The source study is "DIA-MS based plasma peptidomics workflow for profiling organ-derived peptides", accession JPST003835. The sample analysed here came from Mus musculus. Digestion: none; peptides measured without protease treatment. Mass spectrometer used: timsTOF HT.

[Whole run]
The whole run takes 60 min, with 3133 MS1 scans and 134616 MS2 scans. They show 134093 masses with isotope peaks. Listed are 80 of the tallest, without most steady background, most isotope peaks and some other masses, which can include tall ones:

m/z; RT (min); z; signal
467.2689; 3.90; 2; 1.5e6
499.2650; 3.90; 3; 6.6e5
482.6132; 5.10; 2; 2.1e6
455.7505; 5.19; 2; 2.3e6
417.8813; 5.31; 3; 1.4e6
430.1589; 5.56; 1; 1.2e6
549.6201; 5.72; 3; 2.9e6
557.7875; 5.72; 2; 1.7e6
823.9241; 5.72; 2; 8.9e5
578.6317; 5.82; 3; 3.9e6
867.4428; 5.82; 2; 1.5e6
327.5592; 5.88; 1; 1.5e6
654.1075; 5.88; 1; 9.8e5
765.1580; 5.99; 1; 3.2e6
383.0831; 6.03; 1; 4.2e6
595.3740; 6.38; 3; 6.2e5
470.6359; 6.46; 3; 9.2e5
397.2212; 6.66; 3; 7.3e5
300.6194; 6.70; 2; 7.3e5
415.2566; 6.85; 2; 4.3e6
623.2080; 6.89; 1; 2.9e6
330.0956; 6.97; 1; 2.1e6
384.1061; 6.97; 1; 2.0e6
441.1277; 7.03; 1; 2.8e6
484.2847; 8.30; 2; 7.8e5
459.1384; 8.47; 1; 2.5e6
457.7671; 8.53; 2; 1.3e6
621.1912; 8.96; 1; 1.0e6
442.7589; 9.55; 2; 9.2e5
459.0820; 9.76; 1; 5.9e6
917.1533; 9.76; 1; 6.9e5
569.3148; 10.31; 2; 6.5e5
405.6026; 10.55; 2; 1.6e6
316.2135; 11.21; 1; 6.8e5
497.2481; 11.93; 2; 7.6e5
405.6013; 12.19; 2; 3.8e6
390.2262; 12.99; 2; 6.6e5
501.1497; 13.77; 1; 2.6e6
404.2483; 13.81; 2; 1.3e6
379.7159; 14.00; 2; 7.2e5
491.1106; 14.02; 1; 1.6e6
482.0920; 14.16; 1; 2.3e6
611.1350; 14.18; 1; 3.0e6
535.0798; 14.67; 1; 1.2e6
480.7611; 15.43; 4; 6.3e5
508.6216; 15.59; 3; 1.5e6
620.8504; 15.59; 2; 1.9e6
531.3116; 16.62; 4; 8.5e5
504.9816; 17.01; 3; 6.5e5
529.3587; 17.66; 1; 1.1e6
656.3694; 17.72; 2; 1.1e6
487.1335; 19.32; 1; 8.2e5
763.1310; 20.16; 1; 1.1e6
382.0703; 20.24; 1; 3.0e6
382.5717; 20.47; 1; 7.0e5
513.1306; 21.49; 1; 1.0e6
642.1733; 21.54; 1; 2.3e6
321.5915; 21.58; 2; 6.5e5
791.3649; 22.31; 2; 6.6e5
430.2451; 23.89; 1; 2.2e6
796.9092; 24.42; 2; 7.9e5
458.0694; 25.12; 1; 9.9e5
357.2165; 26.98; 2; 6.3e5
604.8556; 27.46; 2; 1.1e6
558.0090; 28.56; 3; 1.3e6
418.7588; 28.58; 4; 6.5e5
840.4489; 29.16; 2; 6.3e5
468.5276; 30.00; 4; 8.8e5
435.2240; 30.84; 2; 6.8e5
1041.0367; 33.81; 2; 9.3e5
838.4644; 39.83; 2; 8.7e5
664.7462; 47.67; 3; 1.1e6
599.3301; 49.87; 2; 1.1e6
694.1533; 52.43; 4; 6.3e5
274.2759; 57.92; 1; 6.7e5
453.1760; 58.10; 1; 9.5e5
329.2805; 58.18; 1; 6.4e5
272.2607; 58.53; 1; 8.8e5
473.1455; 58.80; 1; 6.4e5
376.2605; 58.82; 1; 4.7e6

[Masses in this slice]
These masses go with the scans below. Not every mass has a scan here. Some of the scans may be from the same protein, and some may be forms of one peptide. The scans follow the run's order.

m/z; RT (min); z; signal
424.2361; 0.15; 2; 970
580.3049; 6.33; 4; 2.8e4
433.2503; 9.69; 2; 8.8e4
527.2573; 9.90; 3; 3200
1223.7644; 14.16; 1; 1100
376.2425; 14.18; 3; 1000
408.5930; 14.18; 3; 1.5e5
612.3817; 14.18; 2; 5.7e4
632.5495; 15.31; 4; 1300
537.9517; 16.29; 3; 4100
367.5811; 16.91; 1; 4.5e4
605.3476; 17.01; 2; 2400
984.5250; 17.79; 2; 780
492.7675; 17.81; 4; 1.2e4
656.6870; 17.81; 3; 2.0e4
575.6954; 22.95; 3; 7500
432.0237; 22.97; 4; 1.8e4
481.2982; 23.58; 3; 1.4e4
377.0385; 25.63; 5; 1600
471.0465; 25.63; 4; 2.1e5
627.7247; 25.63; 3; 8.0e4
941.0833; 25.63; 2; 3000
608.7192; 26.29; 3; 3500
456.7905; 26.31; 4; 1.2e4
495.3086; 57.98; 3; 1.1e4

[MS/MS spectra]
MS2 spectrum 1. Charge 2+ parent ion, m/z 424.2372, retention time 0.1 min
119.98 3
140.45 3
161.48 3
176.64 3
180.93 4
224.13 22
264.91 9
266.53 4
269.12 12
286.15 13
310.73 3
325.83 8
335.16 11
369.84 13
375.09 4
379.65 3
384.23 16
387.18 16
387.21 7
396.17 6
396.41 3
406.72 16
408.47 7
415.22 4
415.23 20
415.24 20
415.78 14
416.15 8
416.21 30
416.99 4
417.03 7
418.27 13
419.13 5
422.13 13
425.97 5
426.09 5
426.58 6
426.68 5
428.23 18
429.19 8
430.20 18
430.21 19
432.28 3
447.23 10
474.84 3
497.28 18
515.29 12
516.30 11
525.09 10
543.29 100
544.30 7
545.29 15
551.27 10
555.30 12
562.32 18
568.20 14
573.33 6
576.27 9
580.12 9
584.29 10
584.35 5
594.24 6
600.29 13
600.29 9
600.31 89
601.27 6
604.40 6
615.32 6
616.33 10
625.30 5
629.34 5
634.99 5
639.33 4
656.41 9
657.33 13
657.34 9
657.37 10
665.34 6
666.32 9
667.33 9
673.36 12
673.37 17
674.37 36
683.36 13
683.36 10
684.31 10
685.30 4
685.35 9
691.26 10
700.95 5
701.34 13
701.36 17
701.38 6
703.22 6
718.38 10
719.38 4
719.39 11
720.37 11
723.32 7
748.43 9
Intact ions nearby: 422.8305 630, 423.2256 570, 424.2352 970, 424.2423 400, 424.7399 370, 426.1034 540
Fragment ions: 543.29 b5, 600.31 b6, 415.23 p-H2O^2, 562.32 y6, 430.20 b4, 701.36 b7, 545.29 y6-NH3, 418.27 y4, 683.36 b7-H2O, 286.15 b2, 269.12 b2-NH3, 544.30 y6-H2O
Possible identities:
- ERGSIGTK (0.95)

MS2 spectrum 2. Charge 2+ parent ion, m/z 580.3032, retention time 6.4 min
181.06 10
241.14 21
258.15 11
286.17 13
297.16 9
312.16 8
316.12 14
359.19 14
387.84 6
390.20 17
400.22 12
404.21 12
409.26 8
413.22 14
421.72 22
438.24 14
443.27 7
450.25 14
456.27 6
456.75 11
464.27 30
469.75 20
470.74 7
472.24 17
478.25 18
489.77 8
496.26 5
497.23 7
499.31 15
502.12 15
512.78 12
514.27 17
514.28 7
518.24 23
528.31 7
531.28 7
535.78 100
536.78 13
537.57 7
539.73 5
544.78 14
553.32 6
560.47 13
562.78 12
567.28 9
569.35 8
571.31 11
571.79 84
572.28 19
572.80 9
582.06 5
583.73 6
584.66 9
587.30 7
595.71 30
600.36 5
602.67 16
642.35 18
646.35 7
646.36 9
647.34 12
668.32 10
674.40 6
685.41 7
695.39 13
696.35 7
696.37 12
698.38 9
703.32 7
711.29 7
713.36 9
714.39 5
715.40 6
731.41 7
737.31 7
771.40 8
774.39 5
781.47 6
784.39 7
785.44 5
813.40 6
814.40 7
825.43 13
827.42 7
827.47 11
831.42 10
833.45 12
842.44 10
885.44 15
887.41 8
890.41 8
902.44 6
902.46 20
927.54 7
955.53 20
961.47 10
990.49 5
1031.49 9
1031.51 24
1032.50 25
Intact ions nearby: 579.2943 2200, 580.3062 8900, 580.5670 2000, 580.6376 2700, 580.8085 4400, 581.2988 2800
Fragment ions: 535.78 b10^2, 571.79 p-NH3^2, 1031.51 y10, 518.24 y5, 469.75 b9-NH3^2, 955.53 b9, 902.46 y9, 642.35 b6, 514.27 b5, 885.44 y9-NH3, 695.39 b7-H2O, 696.37 b7-NH3, 258.15 b2, 571.31 p-H2O^2, 831.42 y8, 312.16 b3-NH3, 497.23 b5-NH3, 646.35 y6, 814.40 y8-NH3, 927.54 a9, 813.40 y8-H2O, 774.39 y7, 496.26 b5-H2O
Possible identities:
- KEAGQKALEDA (0.98)

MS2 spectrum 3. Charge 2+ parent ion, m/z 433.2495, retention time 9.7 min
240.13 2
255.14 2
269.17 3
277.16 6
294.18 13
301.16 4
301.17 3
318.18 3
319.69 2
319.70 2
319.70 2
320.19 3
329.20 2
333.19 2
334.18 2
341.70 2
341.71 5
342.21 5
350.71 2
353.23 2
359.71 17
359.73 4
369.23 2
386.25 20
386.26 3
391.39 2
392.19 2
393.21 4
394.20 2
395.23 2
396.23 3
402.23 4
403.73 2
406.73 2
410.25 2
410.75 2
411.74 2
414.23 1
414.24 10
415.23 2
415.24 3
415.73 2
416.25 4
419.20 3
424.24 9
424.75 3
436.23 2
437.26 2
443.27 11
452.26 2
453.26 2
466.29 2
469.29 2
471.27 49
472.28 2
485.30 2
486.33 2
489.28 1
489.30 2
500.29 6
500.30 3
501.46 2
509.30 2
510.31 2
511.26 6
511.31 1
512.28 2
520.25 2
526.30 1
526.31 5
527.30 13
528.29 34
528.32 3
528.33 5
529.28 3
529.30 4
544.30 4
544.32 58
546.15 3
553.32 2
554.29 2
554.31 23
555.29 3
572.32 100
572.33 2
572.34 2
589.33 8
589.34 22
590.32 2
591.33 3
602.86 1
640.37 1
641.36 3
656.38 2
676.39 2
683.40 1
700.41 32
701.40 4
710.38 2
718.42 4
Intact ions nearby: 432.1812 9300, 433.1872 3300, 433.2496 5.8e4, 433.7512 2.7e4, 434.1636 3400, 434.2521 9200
Fragment ions: 572.32 b6, 544.32 a6, 471.27 b5, 700.41 b7, 554.31 b6-H2O, 386.25 a4, 294.18 y2, 443.27 a5, 414.24 b4, 424.24 p-H2O^2, 277.16 y2-NH3, 341.71 b7-H2O^2, 555.29 b6-NH3, 453.26 b5-H2O, 350.71 b7^2, 395.23 y3, 683.40 b7-NH3
Possible identities:
- RGSIGTKF (0.95)

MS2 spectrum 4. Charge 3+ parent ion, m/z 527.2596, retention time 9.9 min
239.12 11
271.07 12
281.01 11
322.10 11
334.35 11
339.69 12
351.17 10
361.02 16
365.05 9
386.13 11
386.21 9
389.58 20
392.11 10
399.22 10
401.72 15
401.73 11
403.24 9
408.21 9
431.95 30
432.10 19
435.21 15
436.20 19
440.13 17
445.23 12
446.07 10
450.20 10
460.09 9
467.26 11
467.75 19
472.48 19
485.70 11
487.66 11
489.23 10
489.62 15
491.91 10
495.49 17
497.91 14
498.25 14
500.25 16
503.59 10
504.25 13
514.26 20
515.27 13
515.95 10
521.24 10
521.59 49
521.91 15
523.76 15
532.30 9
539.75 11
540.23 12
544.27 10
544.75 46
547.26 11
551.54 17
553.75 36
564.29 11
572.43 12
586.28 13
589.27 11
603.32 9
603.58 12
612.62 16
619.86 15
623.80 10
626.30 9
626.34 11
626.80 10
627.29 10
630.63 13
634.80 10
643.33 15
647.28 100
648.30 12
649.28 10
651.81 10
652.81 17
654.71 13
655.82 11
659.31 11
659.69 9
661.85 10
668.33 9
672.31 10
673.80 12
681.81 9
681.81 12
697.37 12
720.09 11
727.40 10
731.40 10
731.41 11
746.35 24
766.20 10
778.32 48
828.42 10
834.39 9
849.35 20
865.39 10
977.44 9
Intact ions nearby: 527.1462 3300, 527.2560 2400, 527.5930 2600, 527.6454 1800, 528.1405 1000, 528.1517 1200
Fragment ions: 647.28 b5, 521.59 p-NH3^3, 778.32 b6, 544.75 b9-H2O^2, 553.75 b9^2, 849.35 b7, 435.21 b3, 401.72 y8^2, 586.28 y6-NH3, 589.27 b10^2, 489.23 b8^2, 731.40 y7, 386.21 y4-NH3, 681.81 b12^2, 977.44 b8
Possible identities:
- RDYPDMAKEAGQKA (0.99)

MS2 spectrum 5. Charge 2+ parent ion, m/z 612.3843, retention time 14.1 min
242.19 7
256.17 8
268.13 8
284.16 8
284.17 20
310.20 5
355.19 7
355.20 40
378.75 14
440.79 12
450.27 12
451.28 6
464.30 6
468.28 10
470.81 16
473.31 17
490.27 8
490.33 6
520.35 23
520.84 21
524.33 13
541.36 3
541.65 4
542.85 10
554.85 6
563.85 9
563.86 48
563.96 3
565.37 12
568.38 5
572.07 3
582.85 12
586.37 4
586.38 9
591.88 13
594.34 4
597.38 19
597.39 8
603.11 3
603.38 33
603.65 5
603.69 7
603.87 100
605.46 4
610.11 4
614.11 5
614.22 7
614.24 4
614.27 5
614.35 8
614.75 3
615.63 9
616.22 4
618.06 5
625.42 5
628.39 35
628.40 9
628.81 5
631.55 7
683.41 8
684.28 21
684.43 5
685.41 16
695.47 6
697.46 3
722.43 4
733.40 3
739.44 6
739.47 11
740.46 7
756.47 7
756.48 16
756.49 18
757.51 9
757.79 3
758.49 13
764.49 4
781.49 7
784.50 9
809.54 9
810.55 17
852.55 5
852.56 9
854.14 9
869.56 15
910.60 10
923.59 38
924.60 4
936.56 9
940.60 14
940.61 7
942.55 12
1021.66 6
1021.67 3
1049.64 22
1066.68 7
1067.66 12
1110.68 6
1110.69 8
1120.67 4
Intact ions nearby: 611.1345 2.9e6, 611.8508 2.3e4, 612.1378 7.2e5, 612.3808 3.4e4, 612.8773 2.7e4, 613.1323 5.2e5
Fragment ions: 603.87 p-NH3^2, 563.86 y10^2, 355.20 b4, 923.59 y8-NH3, 628.39 y5, 603.38 p-H2O^2, 1049.64 b10, 470.81 y8^2, 756.48 y6, 869.56 y7, 378.75 y6^2, 524.33 y4-NH3, 450.27 b5-H2O, 739.47 y6-NH3, 468.28 b5, 936.56 b9, 256.17 a3, 284.16 b3, 683.41 b7, 940.61 y8, 242.19 int(LK), 1021.66 y9-H2O, 554.85 y10-H2O^2, 852.55 y7-NH3, 541.36 y4
Possible identities:
- PSVALKSPRLR (0.99)

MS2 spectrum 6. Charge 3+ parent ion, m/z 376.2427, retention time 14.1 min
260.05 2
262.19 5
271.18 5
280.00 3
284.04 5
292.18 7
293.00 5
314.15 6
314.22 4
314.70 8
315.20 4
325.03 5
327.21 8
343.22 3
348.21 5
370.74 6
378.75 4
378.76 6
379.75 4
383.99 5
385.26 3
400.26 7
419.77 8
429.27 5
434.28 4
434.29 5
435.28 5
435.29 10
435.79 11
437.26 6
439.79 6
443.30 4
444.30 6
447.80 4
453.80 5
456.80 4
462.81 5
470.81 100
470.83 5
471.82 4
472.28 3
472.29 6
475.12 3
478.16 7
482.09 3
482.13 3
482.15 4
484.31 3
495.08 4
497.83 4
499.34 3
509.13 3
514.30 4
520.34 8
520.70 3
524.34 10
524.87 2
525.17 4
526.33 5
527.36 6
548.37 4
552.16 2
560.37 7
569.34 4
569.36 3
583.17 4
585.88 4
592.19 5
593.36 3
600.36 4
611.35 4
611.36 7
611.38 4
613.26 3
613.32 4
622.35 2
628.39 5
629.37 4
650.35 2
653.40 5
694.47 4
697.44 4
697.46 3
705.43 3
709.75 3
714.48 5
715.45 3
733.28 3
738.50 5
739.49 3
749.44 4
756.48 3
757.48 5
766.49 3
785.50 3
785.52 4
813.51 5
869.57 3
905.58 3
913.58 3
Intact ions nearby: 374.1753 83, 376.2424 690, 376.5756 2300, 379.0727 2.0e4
Against scan 5, this peptide measures about 97.05 Da lighter. The peaks in common include that scan's y5, y6, y6^2, y7 and y8^2. Shifted by that mass: that scan's y4 to 444.30 (y3 here).
Fragment ions: 470.81 y8^2, 435.29 y7^2, 524.34 y4-NH3, 314.70 y5^2, 520.34 y9^2, 611.36 y5-NH3, 444.30 y3, 271.18 y4^2, 628.39 y5, 378.75 y6^2, 756.48 y6, 869.57 y7
Possible identities:
- SVALKSPRLR (0.99)

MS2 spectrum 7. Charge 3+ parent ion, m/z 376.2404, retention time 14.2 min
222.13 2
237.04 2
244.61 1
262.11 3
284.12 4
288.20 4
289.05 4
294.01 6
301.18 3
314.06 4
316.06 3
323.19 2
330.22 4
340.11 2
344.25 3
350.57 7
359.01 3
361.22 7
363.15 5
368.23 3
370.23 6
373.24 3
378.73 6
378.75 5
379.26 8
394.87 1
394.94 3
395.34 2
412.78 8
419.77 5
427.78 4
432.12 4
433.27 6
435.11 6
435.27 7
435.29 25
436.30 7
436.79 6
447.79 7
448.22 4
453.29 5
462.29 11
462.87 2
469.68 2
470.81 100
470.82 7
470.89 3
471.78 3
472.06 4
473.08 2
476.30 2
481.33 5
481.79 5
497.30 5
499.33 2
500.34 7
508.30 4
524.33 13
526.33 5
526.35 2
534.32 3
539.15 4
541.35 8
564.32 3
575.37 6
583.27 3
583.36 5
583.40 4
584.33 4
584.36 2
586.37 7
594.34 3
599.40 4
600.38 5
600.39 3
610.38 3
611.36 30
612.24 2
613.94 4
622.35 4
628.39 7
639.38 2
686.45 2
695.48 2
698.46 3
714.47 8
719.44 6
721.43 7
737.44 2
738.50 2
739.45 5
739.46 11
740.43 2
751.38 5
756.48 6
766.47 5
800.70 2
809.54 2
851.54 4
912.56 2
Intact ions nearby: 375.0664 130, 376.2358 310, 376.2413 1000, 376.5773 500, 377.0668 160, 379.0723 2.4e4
Same precursor as scan 6 and at about the same time. The peaks in common include that scan's y5, y6, y6^2, y7^2 and y8^2.
Fragment ions: 470.81 y8^2, 611.36 y5-NH3, 435.29 y7^2, 524.33 y4-NH3, 462.29 y8-NH3^2, 739.46 y6-NH3, 541.35 y4, 586.37 b6, 628.39 y5, 756.48 y6, 370.23 p-H2O^3, 378.75 y6^2, 288.20 y2, 851.54 y7-H2O, 610.38 y5-H2O, 499.33 b5
Possible identities:
- SVALKSPRLR (0.99)

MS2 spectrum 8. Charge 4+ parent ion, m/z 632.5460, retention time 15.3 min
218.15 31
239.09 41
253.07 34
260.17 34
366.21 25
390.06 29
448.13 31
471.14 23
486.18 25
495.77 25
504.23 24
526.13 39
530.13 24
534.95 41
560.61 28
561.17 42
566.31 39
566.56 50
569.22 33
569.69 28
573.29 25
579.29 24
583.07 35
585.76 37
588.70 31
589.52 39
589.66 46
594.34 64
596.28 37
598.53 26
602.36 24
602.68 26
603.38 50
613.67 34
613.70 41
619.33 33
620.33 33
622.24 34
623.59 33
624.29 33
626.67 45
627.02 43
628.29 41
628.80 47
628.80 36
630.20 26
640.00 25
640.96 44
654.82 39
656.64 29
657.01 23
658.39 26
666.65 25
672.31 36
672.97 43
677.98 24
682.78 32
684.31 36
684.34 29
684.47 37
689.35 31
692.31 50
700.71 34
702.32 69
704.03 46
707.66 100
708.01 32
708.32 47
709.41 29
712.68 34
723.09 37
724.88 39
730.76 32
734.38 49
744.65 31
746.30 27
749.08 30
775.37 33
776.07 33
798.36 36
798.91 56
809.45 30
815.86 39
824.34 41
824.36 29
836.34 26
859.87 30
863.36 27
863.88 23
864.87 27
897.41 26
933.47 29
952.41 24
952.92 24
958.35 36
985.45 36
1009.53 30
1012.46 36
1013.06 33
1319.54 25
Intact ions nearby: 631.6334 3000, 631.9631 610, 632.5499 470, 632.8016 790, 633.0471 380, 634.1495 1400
Fragment ions: 707.66 y20^3, 628.29 p-NH3^4, 654.82 y12^2, 1012.46 y19^2, 218.15 y2, 933.47 y9, 863.36 b15^2, 366.21 y7^2, 573.29 y11^2
Possible identities:
- FMKPGGENSRDYPDMAKEAGQKA (0.90)

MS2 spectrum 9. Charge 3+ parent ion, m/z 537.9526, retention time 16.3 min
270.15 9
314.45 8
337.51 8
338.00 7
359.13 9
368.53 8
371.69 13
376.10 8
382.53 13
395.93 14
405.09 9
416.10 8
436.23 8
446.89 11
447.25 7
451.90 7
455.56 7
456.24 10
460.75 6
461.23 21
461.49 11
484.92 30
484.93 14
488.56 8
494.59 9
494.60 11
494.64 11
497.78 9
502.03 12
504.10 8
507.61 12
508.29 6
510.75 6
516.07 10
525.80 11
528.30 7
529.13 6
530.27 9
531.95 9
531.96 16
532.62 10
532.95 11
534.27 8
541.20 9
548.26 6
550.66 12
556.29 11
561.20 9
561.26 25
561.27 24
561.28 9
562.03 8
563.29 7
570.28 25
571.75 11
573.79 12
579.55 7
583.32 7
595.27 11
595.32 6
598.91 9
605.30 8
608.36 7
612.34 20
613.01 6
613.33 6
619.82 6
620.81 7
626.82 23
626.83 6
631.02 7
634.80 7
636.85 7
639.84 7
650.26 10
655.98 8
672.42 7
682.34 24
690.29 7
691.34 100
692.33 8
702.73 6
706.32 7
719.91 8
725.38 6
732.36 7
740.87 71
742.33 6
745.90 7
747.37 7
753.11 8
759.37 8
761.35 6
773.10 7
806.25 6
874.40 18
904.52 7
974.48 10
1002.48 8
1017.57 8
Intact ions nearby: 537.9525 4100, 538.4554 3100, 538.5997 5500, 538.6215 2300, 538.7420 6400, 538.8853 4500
Fragment ions: 691.34 b12^2, 740.87 b13^2, 570.28 b10^2, 682.34 b12-H2O^2, 561.27 b5, 626.82 b11^2, 874.40 b8, 531.95 p-H2O^3, 1002.48 b9, 759.37 b7, 732.36 b13-NH3^2, 508.29 int(KHIE), 742.33 b7-NH3
Possible identities:
- SDRTTPTDKHIEVL (0.99)

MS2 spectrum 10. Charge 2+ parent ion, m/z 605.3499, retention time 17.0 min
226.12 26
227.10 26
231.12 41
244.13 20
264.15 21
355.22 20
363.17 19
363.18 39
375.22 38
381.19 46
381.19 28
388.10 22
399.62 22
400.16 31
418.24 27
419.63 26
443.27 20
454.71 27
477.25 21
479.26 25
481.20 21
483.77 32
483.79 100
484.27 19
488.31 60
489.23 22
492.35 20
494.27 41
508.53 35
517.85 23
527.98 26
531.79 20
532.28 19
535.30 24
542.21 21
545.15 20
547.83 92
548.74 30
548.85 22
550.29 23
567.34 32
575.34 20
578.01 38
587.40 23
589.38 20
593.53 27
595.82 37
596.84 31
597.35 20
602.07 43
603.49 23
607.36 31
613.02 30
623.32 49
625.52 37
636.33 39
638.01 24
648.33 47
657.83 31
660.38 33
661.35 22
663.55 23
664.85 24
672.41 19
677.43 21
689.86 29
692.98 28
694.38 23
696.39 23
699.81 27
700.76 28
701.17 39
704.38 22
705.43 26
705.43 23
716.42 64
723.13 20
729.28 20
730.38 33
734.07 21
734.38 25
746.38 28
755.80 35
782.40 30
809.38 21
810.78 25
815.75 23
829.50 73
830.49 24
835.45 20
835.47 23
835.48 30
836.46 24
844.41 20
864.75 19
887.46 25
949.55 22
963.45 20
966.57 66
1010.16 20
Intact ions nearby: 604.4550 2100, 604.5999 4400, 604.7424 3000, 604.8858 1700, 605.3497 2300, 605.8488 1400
Fragment ions: 483.79 y8^2, 547.83 y9^2, 829.50 y7, 966.57 y8, 716.42 y6, 488.31 y4, 623.32 b5, 381.19 b3, 494.27 b4, 363.18 b3-H2O, 375.22 y3, 596.84 p-NH3^2, 418.24 b7^2, 227.10 b2-NH3, 226.12 b2-H2O, 479.26 int(HIEV), 835.47 b7, 949.55 y8-NH3, 704.38 b6-H2O, 477.25 b4-NH3, 244.13 b2
Possible identities:
- DKHIEVLIDK (0.99)

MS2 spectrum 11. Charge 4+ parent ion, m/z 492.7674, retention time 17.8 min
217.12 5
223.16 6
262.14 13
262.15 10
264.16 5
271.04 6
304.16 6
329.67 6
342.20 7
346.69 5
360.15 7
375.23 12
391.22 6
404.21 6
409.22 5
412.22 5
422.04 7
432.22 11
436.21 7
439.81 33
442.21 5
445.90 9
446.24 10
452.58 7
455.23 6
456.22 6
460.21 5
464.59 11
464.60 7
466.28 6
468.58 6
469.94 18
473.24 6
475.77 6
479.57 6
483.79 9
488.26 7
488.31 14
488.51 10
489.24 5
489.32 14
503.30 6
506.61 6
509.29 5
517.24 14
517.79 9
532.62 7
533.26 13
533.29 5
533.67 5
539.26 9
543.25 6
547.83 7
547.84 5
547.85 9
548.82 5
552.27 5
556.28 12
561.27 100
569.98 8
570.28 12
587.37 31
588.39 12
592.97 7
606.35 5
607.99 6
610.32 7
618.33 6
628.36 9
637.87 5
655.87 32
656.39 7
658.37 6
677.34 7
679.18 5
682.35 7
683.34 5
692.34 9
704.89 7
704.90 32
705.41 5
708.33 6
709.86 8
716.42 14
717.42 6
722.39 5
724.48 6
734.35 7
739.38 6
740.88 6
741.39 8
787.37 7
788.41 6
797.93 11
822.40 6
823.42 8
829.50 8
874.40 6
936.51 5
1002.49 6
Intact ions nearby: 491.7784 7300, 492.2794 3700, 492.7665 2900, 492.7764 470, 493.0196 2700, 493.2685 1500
Against scan 9, this peptide measures about 356.20 Da heavier. The peaks in common include that scan's b5, b8, b9, b10^2 and b13^2.
Fragment ions: 561.27 b5, 655.87 y11^2, 587.37 y5, 469.94 y12^3, 716.42 y6, 488.31 y4, 262.14 y2, 570.28 b10^2, 375.23 y3, 432.22 a4, 488.51 p-NH3^4, 483.79 y8^2, 829.50 y7, 741.39 b13^2+i, 488.26 p-H2O^4, 342.20 int(IEV), 547.83 y9^2, 682.35 b12-H2O^2, 788.41 b14-H2O^2, 1002.49 b9, 543.25 b5-H2O, 874.40 b8, 740.88 b13^2, 607.99 b16^3, 460.21 b4, 442.21 b4-H2O
Possible identities:
- SDRTTPTDKHIEVLIDK (0.99)

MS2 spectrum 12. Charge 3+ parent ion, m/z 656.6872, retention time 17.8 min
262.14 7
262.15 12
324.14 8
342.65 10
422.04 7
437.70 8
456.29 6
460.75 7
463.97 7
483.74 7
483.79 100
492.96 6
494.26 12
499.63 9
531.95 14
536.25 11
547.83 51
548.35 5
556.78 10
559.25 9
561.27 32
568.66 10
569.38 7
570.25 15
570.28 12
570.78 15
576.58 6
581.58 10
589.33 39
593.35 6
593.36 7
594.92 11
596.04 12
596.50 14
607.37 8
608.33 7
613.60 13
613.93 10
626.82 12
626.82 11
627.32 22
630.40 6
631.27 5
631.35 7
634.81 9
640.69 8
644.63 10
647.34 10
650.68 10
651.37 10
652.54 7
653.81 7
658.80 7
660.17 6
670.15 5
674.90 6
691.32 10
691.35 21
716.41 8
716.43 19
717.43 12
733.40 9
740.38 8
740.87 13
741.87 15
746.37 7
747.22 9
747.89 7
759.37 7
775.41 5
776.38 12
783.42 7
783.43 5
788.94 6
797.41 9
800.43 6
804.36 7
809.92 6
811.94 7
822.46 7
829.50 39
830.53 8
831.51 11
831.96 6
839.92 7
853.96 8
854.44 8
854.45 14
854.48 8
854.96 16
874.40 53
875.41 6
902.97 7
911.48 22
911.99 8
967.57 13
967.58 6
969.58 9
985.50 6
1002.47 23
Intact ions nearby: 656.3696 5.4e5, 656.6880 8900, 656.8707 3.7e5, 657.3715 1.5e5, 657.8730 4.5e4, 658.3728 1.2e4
Same neutral mass as scan 11, at another charge and at about the same time. Shared peaks include that scan's b9, b10^2, b13^2, y2, y6, y7, y8^2 and y9^2.
Fragment ions: 483.79 y8^2, 874.40 b8, 547.83 y9^2, 589.33 y15^3, 829.50 y7, 561.27 b5, 1002.47 b9, 911.48 b16^2, 691.35 b12^2, 570.78 b10^2+i, 740.87 b13^2, 570.28 b10^2, 626.82 b11^2, 650.68 p-H2O^3, 647.34 y11-NH3^2, 797.41 b14^2, 853.96 b15^2, 437.70 b8^2, 716.41 y6, 262.14 y2, 569.38 y5-H2O, 759.37 b7, 902.97 b16-NH3^2
Possible identities:
- SDRTTPTDKHIEVLIDK (0.99)

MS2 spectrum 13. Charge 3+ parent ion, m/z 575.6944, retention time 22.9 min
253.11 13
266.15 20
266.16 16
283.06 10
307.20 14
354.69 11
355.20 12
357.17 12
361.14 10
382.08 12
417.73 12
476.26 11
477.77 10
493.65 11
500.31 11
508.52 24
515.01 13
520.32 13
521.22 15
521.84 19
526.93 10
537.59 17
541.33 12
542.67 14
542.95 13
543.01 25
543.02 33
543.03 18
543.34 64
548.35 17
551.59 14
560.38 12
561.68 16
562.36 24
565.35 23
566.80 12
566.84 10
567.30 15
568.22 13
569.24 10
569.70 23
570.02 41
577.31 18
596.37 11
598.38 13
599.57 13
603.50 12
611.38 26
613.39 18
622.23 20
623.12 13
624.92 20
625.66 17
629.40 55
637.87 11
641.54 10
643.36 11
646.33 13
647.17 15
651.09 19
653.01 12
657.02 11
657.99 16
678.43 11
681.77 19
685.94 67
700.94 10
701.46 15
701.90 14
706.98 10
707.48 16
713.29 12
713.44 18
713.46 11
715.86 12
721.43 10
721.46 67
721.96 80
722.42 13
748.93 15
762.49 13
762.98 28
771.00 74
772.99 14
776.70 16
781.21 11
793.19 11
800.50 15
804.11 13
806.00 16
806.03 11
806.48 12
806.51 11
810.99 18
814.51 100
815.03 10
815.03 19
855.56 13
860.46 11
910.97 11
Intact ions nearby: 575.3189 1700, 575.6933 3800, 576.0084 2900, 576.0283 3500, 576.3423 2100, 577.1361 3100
Compared with scan 5, this peptide measures about 501.31 Da heavier. Recurring here: scan 5's b4. Shifted by that mass, divided by the ion's charge: that scan's y6^2 to 629.40 (y10^2 here), y8^2 to 721.46 (y12^2 here), y10^2 to 814.51 (y14^2 here).
Fragment ions: 814.51 y14^2, 721.96 b13-H2O^2, 771.00 y13^2, 721.46 y12^2, 685.94 y11^2, 543.34 y14^3, 629.40 y10^2, 570.02 p-NH3^3, 565.35 y9^2, 569.70 p-H2O^3, 266.15 b3-H2O, 521.84 y8^2, 806.00 y14-NH3^2, 762.49 y13-NH3^2, 355.20 b4, 596.37 b6
Possible identities:
- PSVALKSPRLRRVFV (0.99)

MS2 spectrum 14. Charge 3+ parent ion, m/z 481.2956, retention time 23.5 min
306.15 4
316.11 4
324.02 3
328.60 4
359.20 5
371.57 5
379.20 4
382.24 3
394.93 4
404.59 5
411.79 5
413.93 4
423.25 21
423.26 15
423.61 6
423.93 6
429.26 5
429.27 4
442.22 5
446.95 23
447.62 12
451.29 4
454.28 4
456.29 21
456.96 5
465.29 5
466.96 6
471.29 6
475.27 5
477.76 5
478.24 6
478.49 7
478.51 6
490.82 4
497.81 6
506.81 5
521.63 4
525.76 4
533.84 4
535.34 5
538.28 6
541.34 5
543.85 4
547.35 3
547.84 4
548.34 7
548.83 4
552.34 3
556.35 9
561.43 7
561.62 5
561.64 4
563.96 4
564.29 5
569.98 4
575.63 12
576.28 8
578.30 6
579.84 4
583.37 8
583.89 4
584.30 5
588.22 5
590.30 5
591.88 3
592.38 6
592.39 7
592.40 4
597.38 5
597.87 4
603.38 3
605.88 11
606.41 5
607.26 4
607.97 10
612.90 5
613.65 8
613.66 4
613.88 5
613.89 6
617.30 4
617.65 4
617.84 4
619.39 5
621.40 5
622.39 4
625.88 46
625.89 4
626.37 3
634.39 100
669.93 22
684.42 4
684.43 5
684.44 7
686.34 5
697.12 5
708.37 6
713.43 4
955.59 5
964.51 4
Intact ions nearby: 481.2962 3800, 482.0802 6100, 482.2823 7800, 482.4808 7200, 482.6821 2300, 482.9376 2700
Fragment ions: 634.39 b11^2, 625.88 b11-NH3^2, 605.88 b10^2, 556.35 b9^2, 497.81 b8-H2O^2, 506.81 b8^2, 454.28 b4, 547.84 b9-NH3^2, 547.35 b9-H2O^2
Possible identities:
- SPRLRRVFVVGVG (0.90)

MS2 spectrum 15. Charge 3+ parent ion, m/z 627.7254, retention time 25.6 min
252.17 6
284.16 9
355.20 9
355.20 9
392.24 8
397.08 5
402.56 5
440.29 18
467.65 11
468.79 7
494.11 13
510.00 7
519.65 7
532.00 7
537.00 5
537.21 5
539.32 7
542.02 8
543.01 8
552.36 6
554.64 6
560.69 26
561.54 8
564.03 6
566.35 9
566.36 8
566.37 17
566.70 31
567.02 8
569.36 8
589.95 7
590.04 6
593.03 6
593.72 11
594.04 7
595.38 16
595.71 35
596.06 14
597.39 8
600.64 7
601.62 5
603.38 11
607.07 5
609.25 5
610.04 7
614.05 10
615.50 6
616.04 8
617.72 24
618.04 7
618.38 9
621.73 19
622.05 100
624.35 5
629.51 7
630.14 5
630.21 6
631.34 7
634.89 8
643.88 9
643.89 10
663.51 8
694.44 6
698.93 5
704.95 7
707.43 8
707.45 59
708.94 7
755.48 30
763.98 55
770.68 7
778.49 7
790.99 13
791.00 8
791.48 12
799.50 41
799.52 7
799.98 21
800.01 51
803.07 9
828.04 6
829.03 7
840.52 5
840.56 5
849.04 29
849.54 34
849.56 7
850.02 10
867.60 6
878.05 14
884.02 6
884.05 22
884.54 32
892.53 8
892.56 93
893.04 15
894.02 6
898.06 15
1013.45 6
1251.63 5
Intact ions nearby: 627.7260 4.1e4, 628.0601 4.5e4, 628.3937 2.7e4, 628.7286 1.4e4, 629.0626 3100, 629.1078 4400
Relative to scan 13, this peptide measures about 156.09 Da heavier. Shared peaks include scan 13's b4. Shifted by that mass, divided by the ion's charge: that scan's y10^2 to 707.45 (y12^2 here), y11^2 to 763.98 (y13^2 here), y12^2 to 799.50 (y14^2 here), y13^2 to 849.04 (y15^2 here), y14^2 to 892.56 (y16^2 here).
Fragment ions: 622.05 p-NH3^3, 892.56 y16^2, 707.45 y12^2, 763.98 y13^2, 800.01 y14^2+i, 799.50 y14^2, 595.71 y16^3+i, 849.54 y15^2+i, 884.54 y16-NH3^2+i, 566.70 y15^3+i, 755.48 y13-NH3^2, 849.04 y15^2, 884.05 y16-NH3^2, 621.73 p-H2O^3, 566.37 y15^3, 595.38 y16^3, 790.99 y14-NH3^2, 603.38 b11^2, 355.20 b4, 284.16 b3, 634.89 y11-NH3^2, 468.79 b9^2, 840.52 y15-NH3^2, 698.93 y12-NH3^2
Possible identities:
- PSVALKSPRLRRVFVVG (0.90)

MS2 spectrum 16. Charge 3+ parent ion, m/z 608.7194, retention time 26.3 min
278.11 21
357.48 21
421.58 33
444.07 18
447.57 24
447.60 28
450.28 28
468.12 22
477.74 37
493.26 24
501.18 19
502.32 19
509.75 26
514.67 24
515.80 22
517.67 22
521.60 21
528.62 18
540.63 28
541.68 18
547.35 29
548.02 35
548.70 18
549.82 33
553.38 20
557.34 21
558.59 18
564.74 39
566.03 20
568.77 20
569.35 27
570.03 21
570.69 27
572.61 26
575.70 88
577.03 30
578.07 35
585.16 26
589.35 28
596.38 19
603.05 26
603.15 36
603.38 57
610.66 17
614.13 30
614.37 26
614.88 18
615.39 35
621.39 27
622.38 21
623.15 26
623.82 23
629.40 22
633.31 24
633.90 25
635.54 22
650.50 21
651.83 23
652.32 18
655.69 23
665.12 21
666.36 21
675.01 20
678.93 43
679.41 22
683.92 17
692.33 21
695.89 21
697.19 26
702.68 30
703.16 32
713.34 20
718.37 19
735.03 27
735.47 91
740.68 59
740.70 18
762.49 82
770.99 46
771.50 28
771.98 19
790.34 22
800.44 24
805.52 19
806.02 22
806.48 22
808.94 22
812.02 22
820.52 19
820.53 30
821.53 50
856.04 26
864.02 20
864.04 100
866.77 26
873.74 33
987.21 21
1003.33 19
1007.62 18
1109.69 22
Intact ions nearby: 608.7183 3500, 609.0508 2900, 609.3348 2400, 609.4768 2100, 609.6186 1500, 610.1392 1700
Compared with scan 15, the neutral mass is about 57.02 Da lighter. Recurring here: that scan's b11^2. Shifted by that mass, divided by the ion's charge: that scan's y12^2 to 678.93 (y11^2 here), y13^2 to 735.47 (y12^2 here), y14^2 to 770.99 (y13^2 here), y15^2 to 820.53 (y14^2 here), y15^3 to 547.35 (y14^3 here).
Fragment ions: 864.04 y15^2, 735.47 y12^2, 762.49 y13-NH3^2, 603.38 b11^2, 770.99 y13^2, 678.93 y11^2, 820.53 y14^2, 547.35 y14^3, 603.05 p-NH3^3, 812.02 y14-NH3^2, 596.38 b6, 614.88 y10^2
Possible identities:
- PSVALKSPRLRRVFVV (0.90)

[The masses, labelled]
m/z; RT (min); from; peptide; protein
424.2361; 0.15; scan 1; ERGSIGTK; Scp2
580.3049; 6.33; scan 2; KEAGQKALEDA; Scp2
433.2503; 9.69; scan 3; RGSIGTKF; Scp2
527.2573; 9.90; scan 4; RDYPDMAKEAGQKA; Scp2
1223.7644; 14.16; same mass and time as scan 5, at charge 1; PSVALKSPRLR; Scp2
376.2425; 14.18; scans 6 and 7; SVALKSPRLR; Scp2
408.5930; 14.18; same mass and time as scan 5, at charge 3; PSVALKSPRLR; Scp2
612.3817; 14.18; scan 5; PSVALKSPRLR; Scp2
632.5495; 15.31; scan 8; FMKPGGENSRDYPDMAKEAGQKA; Scp2
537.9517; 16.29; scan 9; SDRTTPTDKHIEVL; Scp2
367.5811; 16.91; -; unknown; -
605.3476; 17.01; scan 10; DKHIEVLIDK; Scp2
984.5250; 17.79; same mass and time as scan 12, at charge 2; SDRTTPTDKHIEVLIDK; Scp2
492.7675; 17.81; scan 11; SDRTTPTDKHIEVLIDK; Scp2
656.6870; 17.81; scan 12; SDRTTPTDKHIEVLIDK; Scp2
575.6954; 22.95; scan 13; PSVALKSPRLRRVFV; Scp2
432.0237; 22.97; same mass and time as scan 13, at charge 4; PSVALKSPRLRRVFV; Scp2
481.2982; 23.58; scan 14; SPRLRRVFVVGVG; Scp2
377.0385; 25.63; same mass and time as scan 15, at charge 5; PSVALKSPRLRRVFVVG; Scp2
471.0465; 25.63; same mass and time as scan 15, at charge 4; PSVALKSPRLRRVFVVG; Scp2
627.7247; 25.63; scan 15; PSVALKSPRLRRVFVVG; Scp2
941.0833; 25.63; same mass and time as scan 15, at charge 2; PSVALKSPRLRRVFVVG; Scp2
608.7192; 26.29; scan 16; PSVALKSPRLRRVFVV; Scp2
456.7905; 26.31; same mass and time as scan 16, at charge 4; PSVALKSPRLRRVFVV; Scp2
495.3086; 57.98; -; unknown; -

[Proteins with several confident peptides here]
- Scans 1, 2, 3, 4, 5, 6, 7, 8, 9, 10, 11, 12, 13, 14, 15 and 16: 14 peptides of Sterol carrier protein 2 (Scp2, P32020). These scans cover residues 2-20, 24-50 and 125-150 of its 547 residues.